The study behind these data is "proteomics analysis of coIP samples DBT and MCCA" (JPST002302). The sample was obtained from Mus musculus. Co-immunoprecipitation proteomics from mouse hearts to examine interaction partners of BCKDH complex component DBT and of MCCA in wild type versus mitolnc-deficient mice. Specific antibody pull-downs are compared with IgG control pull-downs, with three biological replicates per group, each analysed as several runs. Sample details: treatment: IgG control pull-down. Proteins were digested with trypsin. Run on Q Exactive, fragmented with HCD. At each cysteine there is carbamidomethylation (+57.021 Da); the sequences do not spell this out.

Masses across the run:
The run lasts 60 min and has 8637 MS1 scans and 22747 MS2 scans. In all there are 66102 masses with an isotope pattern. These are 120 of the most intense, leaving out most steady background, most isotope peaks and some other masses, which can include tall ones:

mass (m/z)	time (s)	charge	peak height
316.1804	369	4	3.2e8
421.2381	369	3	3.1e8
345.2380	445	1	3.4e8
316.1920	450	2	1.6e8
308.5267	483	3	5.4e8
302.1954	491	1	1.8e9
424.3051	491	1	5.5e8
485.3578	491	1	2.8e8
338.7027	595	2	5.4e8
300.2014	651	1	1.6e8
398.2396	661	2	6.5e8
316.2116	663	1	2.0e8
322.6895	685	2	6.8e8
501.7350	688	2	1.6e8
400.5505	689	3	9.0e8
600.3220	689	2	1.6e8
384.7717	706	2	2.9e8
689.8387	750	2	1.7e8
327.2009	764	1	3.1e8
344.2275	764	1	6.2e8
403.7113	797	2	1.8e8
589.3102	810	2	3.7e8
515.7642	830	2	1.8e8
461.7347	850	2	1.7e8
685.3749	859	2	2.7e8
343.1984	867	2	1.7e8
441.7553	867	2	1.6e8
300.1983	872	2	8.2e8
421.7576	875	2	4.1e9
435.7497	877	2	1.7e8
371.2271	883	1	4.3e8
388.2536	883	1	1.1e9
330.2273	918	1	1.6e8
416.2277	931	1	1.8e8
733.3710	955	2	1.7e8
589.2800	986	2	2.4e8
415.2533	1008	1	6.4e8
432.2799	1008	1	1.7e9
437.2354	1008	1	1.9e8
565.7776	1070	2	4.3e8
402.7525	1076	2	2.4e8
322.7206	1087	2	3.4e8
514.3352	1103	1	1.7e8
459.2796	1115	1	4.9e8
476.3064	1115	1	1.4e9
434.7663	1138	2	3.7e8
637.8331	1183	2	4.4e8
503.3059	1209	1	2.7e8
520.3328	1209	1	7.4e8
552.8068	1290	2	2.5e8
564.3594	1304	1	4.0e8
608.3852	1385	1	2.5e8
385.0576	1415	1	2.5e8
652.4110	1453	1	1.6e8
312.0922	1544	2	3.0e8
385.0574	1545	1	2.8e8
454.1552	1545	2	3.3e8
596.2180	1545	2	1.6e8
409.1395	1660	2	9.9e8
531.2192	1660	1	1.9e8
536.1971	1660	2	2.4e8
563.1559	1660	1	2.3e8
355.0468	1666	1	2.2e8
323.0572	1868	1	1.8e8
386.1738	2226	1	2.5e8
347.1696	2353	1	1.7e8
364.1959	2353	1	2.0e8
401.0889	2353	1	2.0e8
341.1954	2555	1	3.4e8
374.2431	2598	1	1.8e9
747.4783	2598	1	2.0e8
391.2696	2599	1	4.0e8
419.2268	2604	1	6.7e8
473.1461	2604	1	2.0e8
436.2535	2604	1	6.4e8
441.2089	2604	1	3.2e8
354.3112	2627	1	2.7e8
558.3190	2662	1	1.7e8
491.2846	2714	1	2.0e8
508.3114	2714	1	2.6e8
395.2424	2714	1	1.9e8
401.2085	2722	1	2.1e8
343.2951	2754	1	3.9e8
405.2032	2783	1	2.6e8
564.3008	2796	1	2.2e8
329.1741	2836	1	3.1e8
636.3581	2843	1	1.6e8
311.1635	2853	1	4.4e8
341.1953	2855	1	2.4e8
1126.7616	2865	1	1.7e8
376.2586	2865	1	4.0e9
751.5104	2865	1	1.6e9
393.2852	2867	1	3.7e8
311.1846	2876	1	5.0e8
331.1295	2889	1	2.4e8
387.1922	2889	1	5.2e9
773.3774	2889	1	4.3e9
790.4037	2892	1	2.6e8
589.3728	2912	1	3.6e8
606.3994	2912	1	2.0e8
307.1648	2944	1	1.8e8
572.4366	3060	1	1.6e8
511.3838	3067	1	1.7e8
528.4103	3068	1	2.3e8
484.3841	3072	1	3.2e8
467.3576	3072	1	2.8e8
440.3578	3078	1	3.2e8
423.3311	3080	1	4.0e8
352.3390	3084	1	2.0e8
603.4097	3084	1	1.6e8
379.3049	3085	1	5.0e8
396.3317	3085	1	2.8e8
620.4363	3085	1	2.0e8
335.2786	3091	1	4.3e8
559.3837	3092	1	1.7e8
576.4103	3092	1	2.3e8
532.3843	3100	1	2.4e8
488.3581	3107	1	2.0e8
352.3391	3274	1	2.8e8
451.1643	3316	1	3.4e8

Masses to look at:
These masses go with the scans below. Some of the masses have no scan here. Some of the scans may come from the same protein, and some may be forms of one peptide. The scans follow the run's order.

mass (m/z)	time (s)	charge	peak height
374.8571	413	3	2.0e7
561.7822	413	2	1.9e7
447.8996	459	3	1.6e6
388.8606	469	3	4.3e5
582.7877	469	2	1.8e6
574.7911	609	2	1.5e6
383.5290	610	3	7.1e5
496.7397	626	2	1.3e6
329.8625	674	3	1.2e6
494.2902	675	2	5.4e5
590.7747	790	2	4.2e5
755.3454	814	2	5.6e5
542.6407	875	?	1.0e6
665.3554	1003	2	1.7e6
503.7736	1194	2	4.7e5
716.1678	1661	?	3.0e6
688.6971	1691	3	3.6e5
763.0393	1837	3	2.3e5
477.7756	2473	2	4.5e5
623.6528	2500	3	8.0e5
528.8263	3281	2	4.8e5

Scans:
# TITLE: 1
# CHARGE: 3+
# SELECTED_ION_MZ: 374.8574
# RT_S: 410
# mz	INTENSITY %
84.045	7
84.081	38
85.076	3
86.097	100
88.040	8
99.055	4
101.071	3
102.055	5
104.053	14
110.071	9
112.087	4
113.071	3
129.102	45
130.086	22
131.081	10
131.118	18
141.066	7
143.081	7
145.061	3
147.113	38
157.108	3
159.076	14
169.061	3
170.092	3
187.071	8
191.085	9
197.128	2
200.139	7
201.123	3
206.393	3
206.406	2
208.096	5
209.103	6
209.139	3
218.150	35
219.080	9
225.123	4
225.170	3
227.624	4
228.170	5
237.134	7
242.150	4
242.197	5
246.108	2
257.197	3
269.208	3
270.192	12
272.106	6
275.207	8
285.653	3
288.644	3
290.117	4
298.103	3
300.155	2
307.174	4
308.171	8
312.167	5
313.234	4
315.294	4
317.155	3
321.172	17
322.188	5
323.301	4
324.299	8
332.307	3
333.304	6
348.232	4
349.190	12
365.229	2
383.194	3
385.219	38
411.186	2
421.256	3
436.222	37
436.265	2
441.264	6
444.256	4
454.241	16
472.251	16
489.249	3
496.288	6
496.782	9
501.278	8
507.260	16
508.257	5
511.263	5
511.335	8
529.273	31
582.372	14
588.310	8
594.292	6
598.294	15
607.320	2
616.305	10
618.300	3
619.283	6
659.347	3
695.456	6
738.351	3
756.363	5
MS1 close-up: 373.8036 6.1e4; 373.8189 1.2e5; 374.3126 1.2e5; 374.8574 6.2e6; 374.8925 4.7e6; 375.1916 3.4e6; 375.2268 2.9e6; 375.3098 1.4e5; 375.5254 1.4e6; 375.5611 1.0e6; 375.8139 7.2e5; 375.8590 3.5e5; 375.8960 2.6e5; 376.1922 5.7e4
Potential peptides:
1) RLDSGSASMAK (very high)
From: Long-chain specific acyl-CoA dehydrogenase, mitochondrial (Acadl, P51174)
Marked peaks: 86.097 (L/I immonium); 129.102 (y1-18); 385.219 (b3); 84.081 (K-17 immonium); 147.113 (y1); 436.222 (y4); 218.150 (y2); 529.273 (b5); 130.086 (y1-17); 507.260 (y5); 454.241 (b4-18); 472.251 (b4); 598.294 (b6-18); 104.053 (M immonium); 159.076 (internal SA); 349.190 (y3); 270.192 (b2); 131.081 (internal SA-28); 616.305 (b6); 219.080 (internal SM); 191.085 (internal SM-28); 588.310 (a6); 501.278 (a5); 88.040 (D immonium); 141.066 (internal SA-18); 200.139 (y2-18); 272.106 (internal ASM-18); 594.292 (y6); 756.363 (b8-18); 511.263 (b5-18); 242.197 (a2); 290.117 (internal ASM); 227.624 (b4-18^2); 444.256 (a4); 112.087 (R-17 immonium); 288.644 (y6-18^2); 738.351 (y8); 145.061 (internal SG); 317.155 (y7-18^2); 201.123 (y2-17); 489.249 (y5-18); 246.108 (internal SAS)

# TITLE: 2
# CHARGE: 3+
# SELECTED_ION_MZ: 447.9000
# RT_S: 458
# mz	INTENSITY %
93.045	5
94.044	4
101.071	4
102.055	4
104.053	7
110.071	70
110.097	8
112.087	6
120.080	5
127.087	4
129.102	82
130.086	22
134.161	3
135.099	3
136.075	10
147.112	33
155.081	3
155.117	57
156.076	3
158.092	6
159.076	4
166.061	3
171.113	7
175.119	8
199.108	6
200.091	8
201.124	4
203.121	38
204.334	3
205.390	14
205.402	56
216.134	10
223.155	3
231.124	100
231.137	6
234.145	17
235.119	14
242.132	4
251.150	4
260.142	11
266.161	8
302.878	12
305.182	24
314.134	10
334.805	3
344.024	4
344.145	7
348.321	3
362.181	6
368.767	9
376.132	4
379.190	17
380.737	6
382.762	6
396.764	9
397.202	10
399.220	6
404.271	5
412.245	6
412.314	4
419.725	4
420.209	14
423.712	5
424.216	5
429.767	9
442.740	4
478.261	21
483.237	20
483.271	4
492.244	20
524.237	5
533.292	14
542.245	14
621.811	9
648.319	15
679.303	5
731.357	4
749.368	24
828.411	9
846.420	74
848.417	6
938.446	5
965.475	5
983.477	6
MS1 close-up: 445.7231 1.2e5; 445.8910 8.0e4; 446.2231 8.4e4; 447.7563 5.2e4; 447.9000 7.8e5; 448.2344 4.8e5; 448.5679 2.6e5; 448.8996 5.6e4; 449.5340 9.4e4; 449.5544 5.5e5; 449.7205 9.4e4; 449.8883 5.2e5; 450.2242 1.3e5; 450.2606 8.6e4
Potential peptides:
1) VMKHPTDLDASK (very high)
From: Creatine kinase S-type, mitochondrial (Ckmt2, Q6P8J7)
Marked peaks: 129.102 (y1-18); 846.420 (y8); 110.071 (H immonium); 203.121 (a2); 147.112 (y1); 749.368 (y7); 305.182 (y3); 130.086 (y1-17); 478.261 (b4-18); 492.244 (y9^2); 483.237 (y9-18^2); 234.145 (y2); 648.319 (y6); 533.292 (y5); 542.245 (internal PTDLD); 420.209 (y4); 235.119 (internal HP); 260.142 (internal MK); 397.202 (internal MKH); 216.134 (y2-18); 314.134 (internal PTD); 621.811 (y11^2); 828.411 (y8-18); 266.161 (internal KH); 344.145 (internal DLD); 104.053 (M immonium); 171.113 (internal PT-28); 983.477 (y9); 199.108 (internal PT); 424.216 (y8^2 13C); 423.712 (y8^2); 965.475 (y9-18); 731.357 (y7-18); 159.076 (internal AS)

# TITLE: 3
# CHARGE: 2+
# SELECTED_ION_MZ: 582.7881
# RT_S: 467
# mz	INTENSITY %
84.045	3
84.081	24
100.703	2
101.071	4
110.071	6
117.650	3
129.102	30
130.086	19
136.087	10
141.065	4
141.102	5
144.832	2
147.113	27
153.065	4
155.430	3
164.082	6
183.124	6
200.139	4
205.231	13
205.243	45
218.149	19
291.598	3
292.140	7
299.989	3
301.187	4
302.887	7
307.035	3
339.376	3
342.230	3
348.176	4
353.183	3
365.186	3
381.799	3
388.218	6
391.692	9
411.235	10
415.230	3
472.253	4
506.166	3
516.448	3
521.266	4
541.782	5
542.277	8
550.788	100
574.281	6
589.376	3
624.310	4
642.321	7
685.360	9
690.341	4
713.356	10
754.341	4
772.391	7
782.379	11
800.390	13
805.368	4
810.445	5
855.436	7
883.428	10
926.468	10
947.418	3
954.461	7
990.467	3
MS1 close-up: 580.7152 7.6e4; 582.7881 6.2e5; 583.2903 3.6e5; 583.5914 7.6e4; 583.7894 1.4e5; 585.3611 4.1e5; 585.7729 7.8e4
Potential peptides:
1) [+26.0157]-RLDSGSASM[+15.9949]AK (high)
From: Long-chain specific acyl-CoA dehydrogenase, mitochondrial (Acadl, P51174)
Marked peaks: 550.788 (parent-64^2); 129.102 (y1-18); 147.113 (y1); 84.081 (K-17 immonium); 130.086 (y1-17); 218.149 (y2); 800.390 (b8); 782.379 (b8-18); 883.428 (b9-64); 411.235 (b3); 713.356 (b7); 391.692 (b8-18^2); 685.360 (a7); 772.391 (a8); 642.321 (b6); 954.461 (b10-64); 388.218 (y4-64); 183.124 (b1); 690.341 (y8-64); 754.341 (y8); 301.187 (y3-64); 200.139 (y2-18); 805.368 (y9-64); 348.176 (b7-18^2); 624.310 (b6-18); 947.418 (b9); 365.186 (y3)

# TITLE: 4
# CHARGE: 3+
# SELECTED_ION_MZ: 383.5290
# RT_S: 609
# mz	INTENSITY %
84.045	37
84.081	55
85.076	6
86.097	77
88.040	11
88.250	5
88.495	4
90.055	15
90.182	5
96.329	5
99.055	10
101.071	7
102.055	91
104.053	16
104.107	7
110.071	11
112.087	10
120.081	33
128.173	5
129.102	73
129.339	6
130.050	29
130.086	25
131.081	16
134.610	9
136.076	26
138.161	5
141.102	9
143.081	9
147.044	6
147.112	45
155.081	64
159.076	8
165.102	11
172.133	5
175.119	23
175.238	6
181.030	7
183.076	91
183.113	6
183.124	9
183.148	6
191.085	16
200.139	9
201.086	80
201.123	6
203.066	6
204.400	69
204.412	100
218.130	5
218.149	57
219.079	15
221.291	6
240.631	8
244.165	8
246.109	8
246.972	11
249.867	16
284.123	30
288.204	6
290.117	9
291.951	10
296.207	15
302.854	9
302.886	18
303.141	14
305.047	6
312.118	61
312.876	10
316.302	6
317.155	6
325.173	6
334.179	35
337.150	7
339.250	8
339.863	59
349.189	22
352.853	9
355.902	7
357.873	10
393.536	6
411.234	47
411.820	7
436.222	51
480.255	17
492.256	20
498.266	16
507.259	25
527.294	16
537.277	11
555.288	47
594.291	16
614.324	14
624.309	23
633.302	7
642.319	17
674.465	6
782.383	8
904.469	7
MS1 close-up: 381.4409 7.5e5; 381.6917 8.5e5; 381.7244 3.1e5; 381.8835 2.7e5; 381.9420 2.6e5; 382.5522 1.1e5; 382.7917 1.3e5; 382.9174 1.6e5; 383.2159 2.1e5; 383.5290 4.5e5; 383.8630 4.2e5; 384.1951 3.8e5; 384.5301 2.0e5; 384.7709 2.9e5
Against scan 3, the neutral mass is about 16.00 Da lighter. Recurring here: that scan's b1, b3, b6, y1 and y2. Moved by the same mass: that scan's y3 to 349.189.
Potential peptides:
1) [+26.0157]-RLDSGSASMAK (high)
From: Long-chain specific acyl-CoA dehydrogenase, mitochondrial (Acadl, P51174)
Marked peaks: 86.097 (L/I immonium); 129.102 (y1-18); 218.149 (y2); 84.081 (K-17 immonium); 436.222 (y4); 555.288 (b5); 411.234 (b3); 147.112 (y1); 507.259 (y5); 130.086 (y1-17); 624.309 (b6-18); 349.189 (y3); 480.255 (b4-18); 642.319 (b6); 498.266 (b4); 527.294 (a5); 594.291 (y6); 104.053 (M immonium); 296.207 (b2); 614.324 (a6); 88.040 (D immonium); 537.277 (b5-18); 112.087 (R-17 immonium); 290.117 (internal ASM); 200.139 (y2-18); 183.124 (b1); 782.383 (b8-18); 240.631 (b4-18^2); 246.109 (internal SAS); 633.302 (y7-18); 317.155 (y7-18^2); 201.123 (y2-17)

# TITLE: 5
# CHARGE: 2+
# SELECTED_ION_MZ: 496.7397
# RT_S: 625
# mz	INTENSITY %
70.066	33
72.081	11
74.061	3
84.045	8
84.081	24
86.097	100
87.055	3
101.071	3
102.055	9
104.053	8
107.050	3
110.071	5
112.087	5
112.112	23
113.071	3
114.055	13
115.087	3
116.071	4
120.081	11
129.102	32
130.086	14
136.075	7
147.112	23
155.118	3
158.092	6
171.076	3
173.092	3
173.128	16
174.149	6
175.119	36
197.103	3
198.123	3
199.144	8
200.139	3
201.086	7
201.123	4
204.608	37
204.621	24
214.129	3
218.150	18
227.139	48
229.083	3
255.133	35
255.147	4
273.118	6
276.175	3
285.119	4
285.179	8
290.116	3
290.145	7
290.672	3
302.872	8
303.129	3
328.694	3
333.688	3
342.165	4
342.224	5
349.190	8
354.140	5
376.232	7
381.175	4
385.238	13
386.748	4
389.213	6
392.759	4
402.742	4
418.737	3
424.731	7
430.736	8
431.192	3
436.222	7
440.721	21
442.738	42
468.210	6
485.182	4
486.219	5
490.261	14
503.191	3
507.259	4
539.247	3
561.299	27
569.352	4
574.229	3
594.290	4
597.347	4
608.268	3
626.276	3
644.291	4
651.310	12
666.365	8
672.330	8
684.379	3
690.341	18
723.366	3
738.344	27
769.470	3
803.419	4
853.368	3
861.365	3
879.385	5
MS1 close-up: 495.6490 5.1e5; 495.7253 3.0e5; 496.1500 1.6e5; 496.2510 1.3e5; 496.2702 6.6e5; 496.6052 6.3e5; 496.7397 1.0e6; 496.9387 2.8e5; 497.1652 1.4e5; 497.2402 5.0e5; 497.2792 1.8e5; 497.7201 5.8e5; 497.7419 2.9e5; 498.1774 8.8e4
Relative to scan 4, this peptide measures about 156.10 Da lighter. Recurring here: that scan's y1, y2, y3, y4, y5 and y6. Moved by the same mass: scan 4's b3 to 255.133 (b2 here), b4 to 342.165 (b3 here), b6 to 486.219 (b5 here).
Potential peptides:
1) [+26.0157]-LDSGSASMAK (high)
From: Long-chain specific acyl-CoA dehydrogenase, mitochondrial (Acadl, P51174)
Marked peaks: 86.097 (L/I immonium); 227.139 (a2); 255.133 (b2); 129.102 (y1-18); 738.344 (y8); 84.081 (K-17 immonium); 112.112 (a1); 147.112 (y1); 218.150 (y2); 130.086 (y1-17); 651.310 (y7); 349.190 (y3); 104.053 (M immonium); 436.222 (y4); 468.210 (b5-18); 486.219 (b5); 201.123 (y2-17); 594.290 (y6); 342.165 (b3); 381.175 (b4-18); 507.259 (y5); 644.291 (b7); 539.247 (b6-18); 853.368 (y9); 626.276 (b7-18); 303.129 (internal SGSA); 290.116 (internal ASM); 200.139 (y2-18)

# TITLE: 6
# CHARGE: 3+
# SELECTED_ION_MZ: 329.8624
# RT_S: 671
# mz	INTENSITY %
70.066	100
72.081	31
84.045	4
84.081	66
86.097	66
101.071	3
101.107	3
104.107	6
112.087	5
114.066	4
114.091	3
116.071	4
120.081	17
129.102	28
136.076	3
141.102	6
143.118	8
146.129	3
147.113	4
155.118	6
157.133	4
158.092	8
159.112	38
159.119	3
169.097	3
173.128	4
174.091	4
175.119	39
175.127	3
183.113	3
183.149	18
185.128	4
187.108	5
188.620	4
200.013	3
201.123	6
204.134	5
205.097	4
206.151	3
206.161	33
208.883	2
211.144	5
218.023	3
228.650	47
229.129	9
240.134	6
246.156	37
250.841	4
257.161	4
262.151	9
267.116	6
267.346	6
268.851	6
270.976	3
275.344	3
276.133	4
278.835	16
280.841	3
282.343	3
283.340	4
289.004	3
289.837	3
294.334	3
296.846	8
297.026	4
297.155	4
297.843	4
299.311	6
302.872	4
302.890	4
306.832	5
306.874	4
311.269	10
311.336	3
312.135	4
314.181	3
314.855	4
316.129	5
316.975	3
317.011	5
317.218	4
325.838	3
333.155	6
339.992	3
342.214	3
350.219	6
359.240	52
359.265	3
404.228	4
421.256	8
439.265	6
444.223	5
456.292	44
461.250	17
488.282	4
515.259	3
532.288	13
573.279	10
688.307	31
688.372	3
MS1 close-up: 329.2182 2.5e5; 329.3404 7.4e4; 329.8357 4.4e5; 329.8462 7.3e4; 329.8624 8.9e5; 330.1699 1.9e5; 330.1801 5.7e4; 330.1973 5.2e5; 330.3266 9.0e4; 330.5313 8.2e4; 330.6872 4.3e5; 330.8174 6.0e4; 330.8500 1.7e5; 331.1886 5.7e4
Potential peptides:
1) KQFGAPLAR (very high)
From: Isobutyryl-CoA dehydrogenase, mitochondrial (Acad8, Q9D7B6)
Marked peaks: 70.066 (P immonium); 86.097 (L/I immonium); 84.081 (K-17 immonium); 359.240 (y3); 228.650 (y4^2); 456.292 (y4); 175.119 (y1); 246.156 (y2); 183.149 (internal PL-28); 461.250 (b4); 120.081 (b2-18^2); 532.288 (b5); 229.129 (y2-17); 158.092 (y1-17); 240.134 (b2-17); 333.155 (internal QFG); 141.102 (internal AP-28); 439.265 (y4-17); 211.144 (internal PL); 112.087 (R-17 immonium); 444.223 (b4-17); 404.228 (b3); 157.133 (internal LA-28); 257.161 (b2); 185.128 (internal LA); 84.045 (Q-17 immonium); 205.097 (internal FG); 276.133 (internal QF); 342.214 (y3-17); 169.097 (internal AP); 101.107 (a1); 101.071 (Q immonium); 515.259 (b5-17)

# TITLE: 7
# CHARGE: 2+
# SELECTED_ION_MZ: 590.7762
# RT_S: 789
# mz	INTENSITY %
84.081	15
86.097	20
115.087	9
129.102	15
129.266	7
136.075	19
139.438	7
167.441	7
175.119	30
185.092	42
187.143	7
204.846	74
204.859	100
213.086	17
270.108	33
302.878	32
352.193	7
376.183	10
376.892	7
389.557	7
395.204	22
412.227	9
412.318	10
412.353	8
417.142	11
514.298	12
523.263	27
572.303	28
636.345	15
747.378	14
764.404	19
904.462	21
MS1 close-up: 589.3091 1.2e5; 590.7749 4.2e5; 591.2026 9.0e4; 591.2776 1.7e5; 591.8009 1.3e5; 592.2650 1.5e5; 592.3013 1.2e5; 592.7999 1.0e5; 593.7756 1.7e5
Potential peptides:
1) [+26.0157]-DAGM[+15.9949]QLQGYR (high)
From: Aspartate aminotransferase, mitochondrial (Got2, P05202)
Marked peaks: 185.092 (a2); 270.108 (b3); 175.119 (y1); 523.263 (y4); 395.204 (y3); 904.462 (y8-64); 86.097 (L/I immonium); 764.404 (y6); 136.075 (Y immonium); 213.086 (b2); 636.345 (y5); 747.378 (y6-17); 417.142 (b4)

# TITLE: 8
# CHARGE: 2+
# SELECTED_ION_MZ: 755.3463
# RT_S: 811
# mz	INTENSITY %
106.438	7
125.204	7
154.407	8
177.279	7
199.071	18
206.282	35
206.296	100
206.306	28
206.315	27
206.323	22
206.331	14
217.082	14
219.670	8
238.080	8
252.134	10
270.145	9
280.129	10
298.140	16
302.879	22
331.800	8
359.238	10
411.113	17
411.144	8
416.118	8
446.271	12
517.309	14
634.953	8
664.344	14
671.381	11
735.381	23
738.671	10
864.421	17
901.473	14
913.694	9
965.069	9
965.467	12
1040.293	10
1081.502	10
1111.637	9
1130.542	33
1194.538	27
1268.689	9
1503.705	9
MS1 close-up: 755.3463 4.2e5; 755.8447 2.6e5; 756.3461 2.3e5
Potential peptides:
1) ESVGGDTEAM[+15.9949]ASALR (very high)
From: Mannose-6-phosphate isomerase (Mpi, Q924M7)
Marked peaks: 1130.542 (y12-64); 1194.538 (y12); 735.381 (y7); 199.071 (b2-18); 864.421 (y8); 298.140 (b3-18); 517.309 (y5); 217.082 (b2); 664.344 (y6); 901.473 (y9-64); 965.467 (y9); 446.271 (y4); 671.381 (y7-64); 359.238 (y3)

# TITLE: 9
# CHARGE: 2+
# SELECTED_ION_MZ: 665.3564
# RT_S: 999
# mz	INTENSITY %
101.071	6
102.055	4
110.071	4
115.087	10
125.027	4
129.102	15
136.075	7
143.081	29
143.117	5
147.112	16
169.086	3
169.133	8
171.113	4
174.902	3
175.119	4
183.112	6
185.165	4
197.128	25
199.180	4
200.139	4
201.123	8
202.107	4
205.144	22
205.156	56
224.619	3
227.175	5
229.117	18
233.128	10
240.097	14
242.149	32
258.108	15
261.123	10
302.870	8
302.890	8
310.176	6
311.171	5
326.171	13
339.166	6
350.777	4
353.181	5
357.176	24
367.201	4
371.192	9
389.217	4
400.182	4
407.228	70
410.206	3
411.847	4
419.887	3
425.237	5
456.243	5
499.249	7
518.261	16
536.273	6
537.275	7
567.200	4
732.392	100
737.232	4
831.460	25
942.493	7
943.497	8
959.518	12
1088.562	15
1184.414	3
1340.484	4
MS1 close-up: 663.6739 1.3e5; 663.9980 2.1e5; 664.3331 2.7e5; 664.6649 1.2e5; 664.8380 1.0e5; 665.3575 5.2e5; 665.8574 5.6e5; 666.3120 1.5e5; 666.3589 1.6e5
Potential peptides:
1) AAVEQVPVEPYK (very high)
From: 2-oxoisovalerate dehydrogenase subunit beta, mitochondrial (Bckdhb, Q6P3A8)
Marked peaks: 732.392 (y6); 407.228 (y3); 242.149 (b3); 143.081 (b2); 831.460 (y7); 197.128 (internal VP); 357.176 (internal VEQ); 229.117 (internal VE); 147.112 (y1); 518.261 (y4-18); 1088.562 (y9); 129.102 (y1-18); 258.108 (internal EQ); 240.097 (internal EQ-18); 326.171 (internal PVE); 959.518 (y8); 261.123 (internal PY); 115.087 (a2); 233.128 (internal PY-28); 371.192 (b4); 201.123 (internal VE-28); 943.497 (y8-17 13C); 169.133 (internal VP-28); 499.249 (b5); 942.493 (y8-17); 136.075 (Y immonium); 101.071 (Q immonium); 536.273 (y4); 339.166 (internal VEQ-18); 310.176 (y2); 425.237 (internal VPVE); 353.181 (b4-18); 456.243 (internal VEQV); 143.117 (internal AV-28); 102.055 (E immonium); 389.217 (y3-18); 171.113 (internal AV)

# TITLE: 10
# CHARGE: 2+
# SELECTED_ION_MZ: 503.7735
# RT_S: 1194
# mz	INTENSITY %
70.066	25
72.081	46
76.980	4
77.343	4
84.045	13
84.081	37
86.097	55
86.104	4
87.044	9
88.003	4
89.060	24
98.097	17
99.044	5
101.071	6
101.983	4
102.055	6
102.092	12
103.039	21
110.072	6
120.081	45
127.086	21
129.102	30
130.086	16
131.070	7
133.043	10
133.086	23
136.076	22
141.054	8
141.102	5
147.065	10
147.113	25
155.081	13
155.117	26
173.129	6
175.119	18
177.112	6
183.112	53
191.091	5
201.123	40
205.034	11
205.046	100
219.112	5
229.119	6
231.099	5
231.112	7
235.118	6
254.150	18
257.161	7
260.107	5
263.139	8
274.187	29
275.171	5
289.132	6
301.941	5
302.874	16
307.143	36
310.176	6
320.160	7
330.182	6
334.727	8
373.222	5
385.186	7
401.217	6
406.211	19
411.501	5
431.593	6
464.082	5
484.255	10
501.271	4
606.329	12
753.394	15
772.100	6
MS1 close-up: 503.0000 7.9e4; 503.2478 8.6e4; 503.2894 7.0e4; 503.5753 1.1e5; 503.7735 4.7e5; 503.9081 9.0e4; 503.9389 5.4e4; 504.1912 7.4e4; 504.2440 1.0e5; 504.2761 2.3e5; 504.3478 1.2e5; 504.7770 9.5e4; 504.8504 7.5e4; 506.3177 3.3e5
Potential peptides:
1) [+26.0157]-VGAFTVVCK (high)
From: Aspartate aminotransferase, mitochondrial (Got2, P05202)
Marked peaks: 183.112 (b2); 72.081 (V immonium); 120.081 (F immonium); 84.081 (K-17 immonium); 307.143 (y2); 129.102 (y1-18); 155.117 (a2); 147.113 (y1); 406.211 (y3); 254.150 (b3); 98.097 (a1); 130.086 (y1-17); 753.394 (y6); 606.329 (y5); 133.043 (C(cam) immonium); 484.255 (b5-18); 320.160 (internal AFT); 289.132 (y2-18); 401.217 (b4); 373.222 (a4)

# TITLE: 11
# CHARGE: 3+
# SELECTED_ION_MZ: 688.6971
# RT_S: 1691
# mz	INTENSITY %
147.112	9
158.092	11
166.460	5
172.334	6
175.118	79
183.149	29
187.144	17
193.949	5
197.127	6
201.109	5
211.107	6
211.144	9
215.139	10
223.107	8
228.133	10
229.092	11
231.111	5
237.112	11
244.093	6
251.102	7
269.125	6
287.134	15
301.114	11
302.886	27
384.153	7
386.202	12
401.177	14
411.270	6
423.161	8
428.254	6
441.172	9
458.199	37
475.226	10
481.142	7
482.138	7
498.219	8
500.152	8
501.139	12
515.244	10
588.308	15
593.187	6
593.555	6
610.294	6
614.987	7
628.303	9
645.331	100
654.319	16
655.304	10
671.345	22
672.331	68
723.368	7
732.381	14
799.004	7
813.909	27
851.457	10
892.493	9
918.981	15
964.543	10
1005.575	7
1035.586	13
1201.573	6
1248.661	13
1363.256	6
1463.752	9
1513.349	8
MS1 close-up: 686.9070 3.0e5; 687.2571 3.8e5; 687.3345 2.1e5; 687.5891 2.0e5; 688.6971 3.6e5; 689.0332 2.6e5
Potential peptides:
1) VQPIYGGTNEIM[+31.9898]KELIAR (low)
From: Long-chain specific acyl-CoA dehydrogenase, mitochondrial (Acadl, P51174), if the peptide is right
Marked peaks: 175.118 (y1); 813.909 (y14^2); 918.981 (y16^2); 732.381 (y13^2); 1248.661 (y10); 158.092 (y1-17); 228.133 (b2); 892.493 (y7); 1463.752 (y13); 1005.575 (y8); 211.107 (b2-17)

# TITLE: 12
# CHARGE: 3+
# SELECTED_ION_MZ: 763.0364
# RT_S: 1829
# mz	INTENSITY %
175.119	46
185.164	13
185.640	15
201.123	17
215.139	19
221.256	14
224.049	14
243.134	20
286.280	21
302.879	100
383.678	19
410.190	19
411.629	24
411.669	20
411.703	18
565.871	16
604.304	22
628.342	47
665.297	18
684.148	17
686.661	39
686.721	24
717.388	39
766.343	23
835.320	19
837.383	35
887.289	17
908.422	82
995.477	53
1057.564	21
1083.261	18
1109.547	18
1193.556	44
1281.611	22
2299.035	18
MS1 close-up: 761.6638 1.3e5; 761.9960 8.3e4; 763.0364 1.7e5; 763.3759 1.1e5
Potential peptides:
1) RGTGGVDTAAVADVYDISNIDR with a sodium ion in place of a proton (+21.982 Da); the site is not settled (low)
From: Creatine kinase S-type, mitochondrial (Ckmt2, Q6P8J7), if the peptide is right
Marked peaks: 908.422 (b10); 995.477 (y8); 175.119 (y1); 1193.556 (b13); 717.388 (y6); 837.383 (b9); 766.343 (b8); 604.304 (y5); 410.190 (b9-18^2); 383.678 (b8^2); 665.297 (b7); 201.123 (internal IS)

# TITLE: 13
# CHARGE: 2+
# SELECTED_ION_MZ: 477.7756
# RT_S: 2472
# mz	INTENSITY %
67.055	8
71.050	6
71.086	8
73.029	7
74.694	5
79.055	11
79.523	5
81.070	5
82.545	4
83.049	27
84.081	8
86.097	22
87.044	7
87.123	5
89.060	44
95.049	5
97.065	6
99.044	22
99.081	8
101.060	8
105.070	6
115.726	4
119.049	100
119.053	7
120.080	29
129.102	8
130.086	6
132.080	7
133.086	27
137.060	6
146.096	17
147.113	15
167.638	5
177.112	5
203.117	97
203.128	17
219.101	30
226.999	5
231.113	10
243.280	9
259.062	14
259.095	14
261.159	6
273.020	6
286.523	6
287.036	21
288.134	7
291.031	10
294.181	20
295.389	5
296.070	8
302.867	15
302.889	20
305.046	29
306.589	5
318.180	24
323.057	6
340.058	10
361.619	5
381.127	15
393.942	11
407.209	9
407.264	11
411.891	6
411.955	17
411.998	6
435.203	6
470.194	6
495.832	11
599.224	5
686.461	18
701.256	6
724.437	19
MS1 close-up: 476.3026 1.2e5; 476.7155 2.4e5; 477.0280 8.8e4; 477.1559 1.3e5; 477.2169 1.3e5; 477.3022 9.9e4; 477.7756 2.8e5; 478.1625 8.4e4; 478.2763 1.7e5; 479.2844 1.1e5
Potential peptides:
1) [+26.0157]-GFGFILFK (moderate)
From: Heterogeneous nuclear ribonucleoprotein A/B (Hnrnpab, Q99020), if the peptide is right
Marked peaks: 203.117 (a2); 120.080 (F immonium); 318.180 (internal GFI); 86.097 (L/I immonium); 294.181 (y2); 724.437 (y6); 147.113 (y1); 407.264 (y3); 231.113 (b2); 407.209 (a4); 129.102 (y1-18); 84.081 (K-17 immonium); 288.134 (b3); 130.086 (y1-17); 435.203 (b4)

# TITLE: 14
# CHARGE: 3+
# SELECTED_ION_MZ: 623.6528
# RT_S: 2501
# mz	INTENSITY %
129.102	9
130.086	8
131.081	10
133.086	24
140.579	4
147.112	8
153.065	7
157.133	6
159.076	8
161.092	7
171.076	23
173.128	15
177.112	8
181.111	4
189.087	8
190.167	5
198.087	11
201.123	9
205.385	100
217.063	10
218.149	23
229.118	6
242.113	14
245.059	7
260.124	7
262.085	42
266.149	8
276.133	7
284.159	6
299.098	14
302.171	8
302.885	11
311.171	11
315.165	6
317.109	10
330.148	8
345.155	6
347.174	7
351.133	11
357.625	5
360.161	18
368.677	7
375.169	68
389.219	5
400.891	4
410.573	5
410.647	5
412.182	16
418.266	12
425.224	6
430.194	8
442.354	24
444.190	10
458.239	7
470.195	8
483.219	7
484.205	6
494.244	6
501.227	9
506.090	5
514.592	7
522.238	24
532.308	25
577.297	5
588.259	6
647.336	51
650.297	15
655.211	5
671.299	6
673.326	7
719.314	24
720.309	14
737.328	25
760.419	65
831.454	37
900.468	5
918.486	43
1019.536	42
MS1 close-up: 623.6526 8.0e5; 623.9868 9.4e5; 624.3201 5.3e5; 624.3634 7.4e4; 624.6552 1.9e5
Potential peptides:
1) M[+15.9949]NLFQSITSALDNSLAK (very high)
From: 2-oxoisovalerate dehydrogenase subunit beta, mitochondrial (Bckdhb, Q6P3A8)
Marked peaks: 375.169 (b3); 760.419 (y7); 647.336 (y6); 918.486 (y9); 262.085 (b2); 1019.536 (y10); 831.454 (y8); 532.308 (y5); 737.328 (b6); 522.238 (b4); 719.314 (b6-18); 171.076 (internal TS-18); 218.149 (y2); 650.297 (b5); 242.113 (internal TSA-18); 299.098 (internal DNS-18); 418.266 (y4); 311.171 (b3-64); 198.087 (b2-64); 317.109 (internal DNS); 131.081 (internal SA-28); 129.102 (y1-18); 201.123 (y2-17); 159.076 (internal SA); 147.112 (y1); 130.086 (y1-17); 430.194 (internal LDNS); 189.087 (internal TS); 302.171 (internal SIT); 245.059 (b2-17); 347.174 (a3); 276.133 (internal FQ); 458.239 (b4-64); 673.326 (b6-64); 260.124 (internal TSA); 161.092 (internal TS-28); 284.159 (internal SIT-18); 315.165 (y6-18^2); 494.244 (a4); 229.118 (internal LD); 389.219 (internal LFQ)

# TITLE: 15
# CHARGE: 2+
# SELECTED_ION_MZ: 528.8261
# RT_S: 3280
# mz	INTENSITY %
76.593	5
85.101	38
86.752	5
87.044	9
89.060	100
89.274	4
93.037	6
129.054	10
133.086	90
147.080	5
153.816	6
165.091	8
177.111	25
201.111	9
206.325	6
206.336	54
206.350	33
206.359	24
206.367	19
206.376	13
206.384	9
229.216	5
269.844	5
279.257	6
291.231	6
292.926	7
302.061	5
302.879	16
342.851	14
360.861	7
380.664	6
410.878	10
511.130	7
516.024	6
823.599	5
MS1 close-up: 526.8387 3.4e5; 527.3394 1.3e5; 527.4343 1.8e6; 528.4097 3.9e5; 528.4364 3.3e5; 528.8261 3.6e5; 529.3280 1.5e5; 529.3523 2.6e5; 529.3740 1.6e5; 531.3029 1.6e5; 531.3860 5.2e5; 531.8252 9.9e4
Potential peptides: unassigned

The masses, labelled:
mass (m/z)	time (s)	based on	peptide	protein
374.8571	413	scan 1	RLDSGSASMAK	Acadl
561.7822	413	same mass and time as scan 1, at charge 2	RLDSGSASMAK	Acadl
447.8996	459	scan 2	VMKHPTDLDASK	Ckmt2
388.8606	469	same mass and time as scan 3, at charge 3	[+26.0157]-RLDSGSASM[+15.9949]AK	Acadl
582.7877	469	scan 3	[+26.0157]-RLDSGSASM[+15.9949]AK	Acadl
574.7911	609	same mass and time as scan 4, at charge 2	[+26.0157]-RLDSGSASMAK	Acadl
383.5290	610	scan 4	[+26.0157]-RLDSGSASMAK	Acadl
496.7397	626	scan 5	[+26.0157]-LDSGSASMAK	Acadl
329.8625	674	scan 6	KQFGAPLAR	Acad8
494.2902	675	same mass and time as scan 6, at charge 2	KQFGAPLAR	Acad8
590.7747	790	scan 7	[+26.0157]-DAGM[+15.9949]QLQGYR	Got2
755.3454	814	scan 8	ESVGGDTEAM[+15.9949]ASALR	Mpi
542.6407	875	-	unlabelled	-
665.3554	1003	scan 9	AAVEQVPVEPYK	Bckdhb
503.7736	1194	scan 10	[+26.0157]-VGAFTVVCK	Got2
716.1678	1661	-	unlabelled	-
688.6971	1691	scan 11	VQPIYGGTNEIM[+31.9898]KELIAR (only a guess)	Acadl, if the peptide is right
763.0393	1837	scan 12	RGTGGVDTAAVADVYDISNIDR plus a sodium ion in place of a proton (+21.982 Da), site not determined (only a guess)	Ckmt2, if the peptide is right
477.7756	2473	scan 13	[+26.0157]-GFGFILFK (uncertain)	Hnrnpab, if the peptide is right
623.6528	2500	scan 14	M[+15.9949]NLFQSITSALDNSLAK	Bckdhb
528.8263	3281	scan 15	unlabelled	-

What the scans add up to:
- Scans 1, 3, 4 and 5: 2 peptides of Long-chain specific acyl-CoA dehydrogenase, mitochondrial (Acadl, P51174). These scans cover residues 359-369 of its 430 residues. Scan 11 may belong here too.
- Scans 7 and 10: 2 peptides of Aspartate aminotransferase, mitochondrial (Got2, P05202). These scans cover residues 171-180 and 288-296 of its 430 residues.
- Scans 9 and 14: 2 peptides of 2-oxoisovalerate dehydrogenase subunit beta, mitochondrial (Bckdhb, Q6P3A8). These scans cover residues 69-85 and 244-255 of its 390 residues.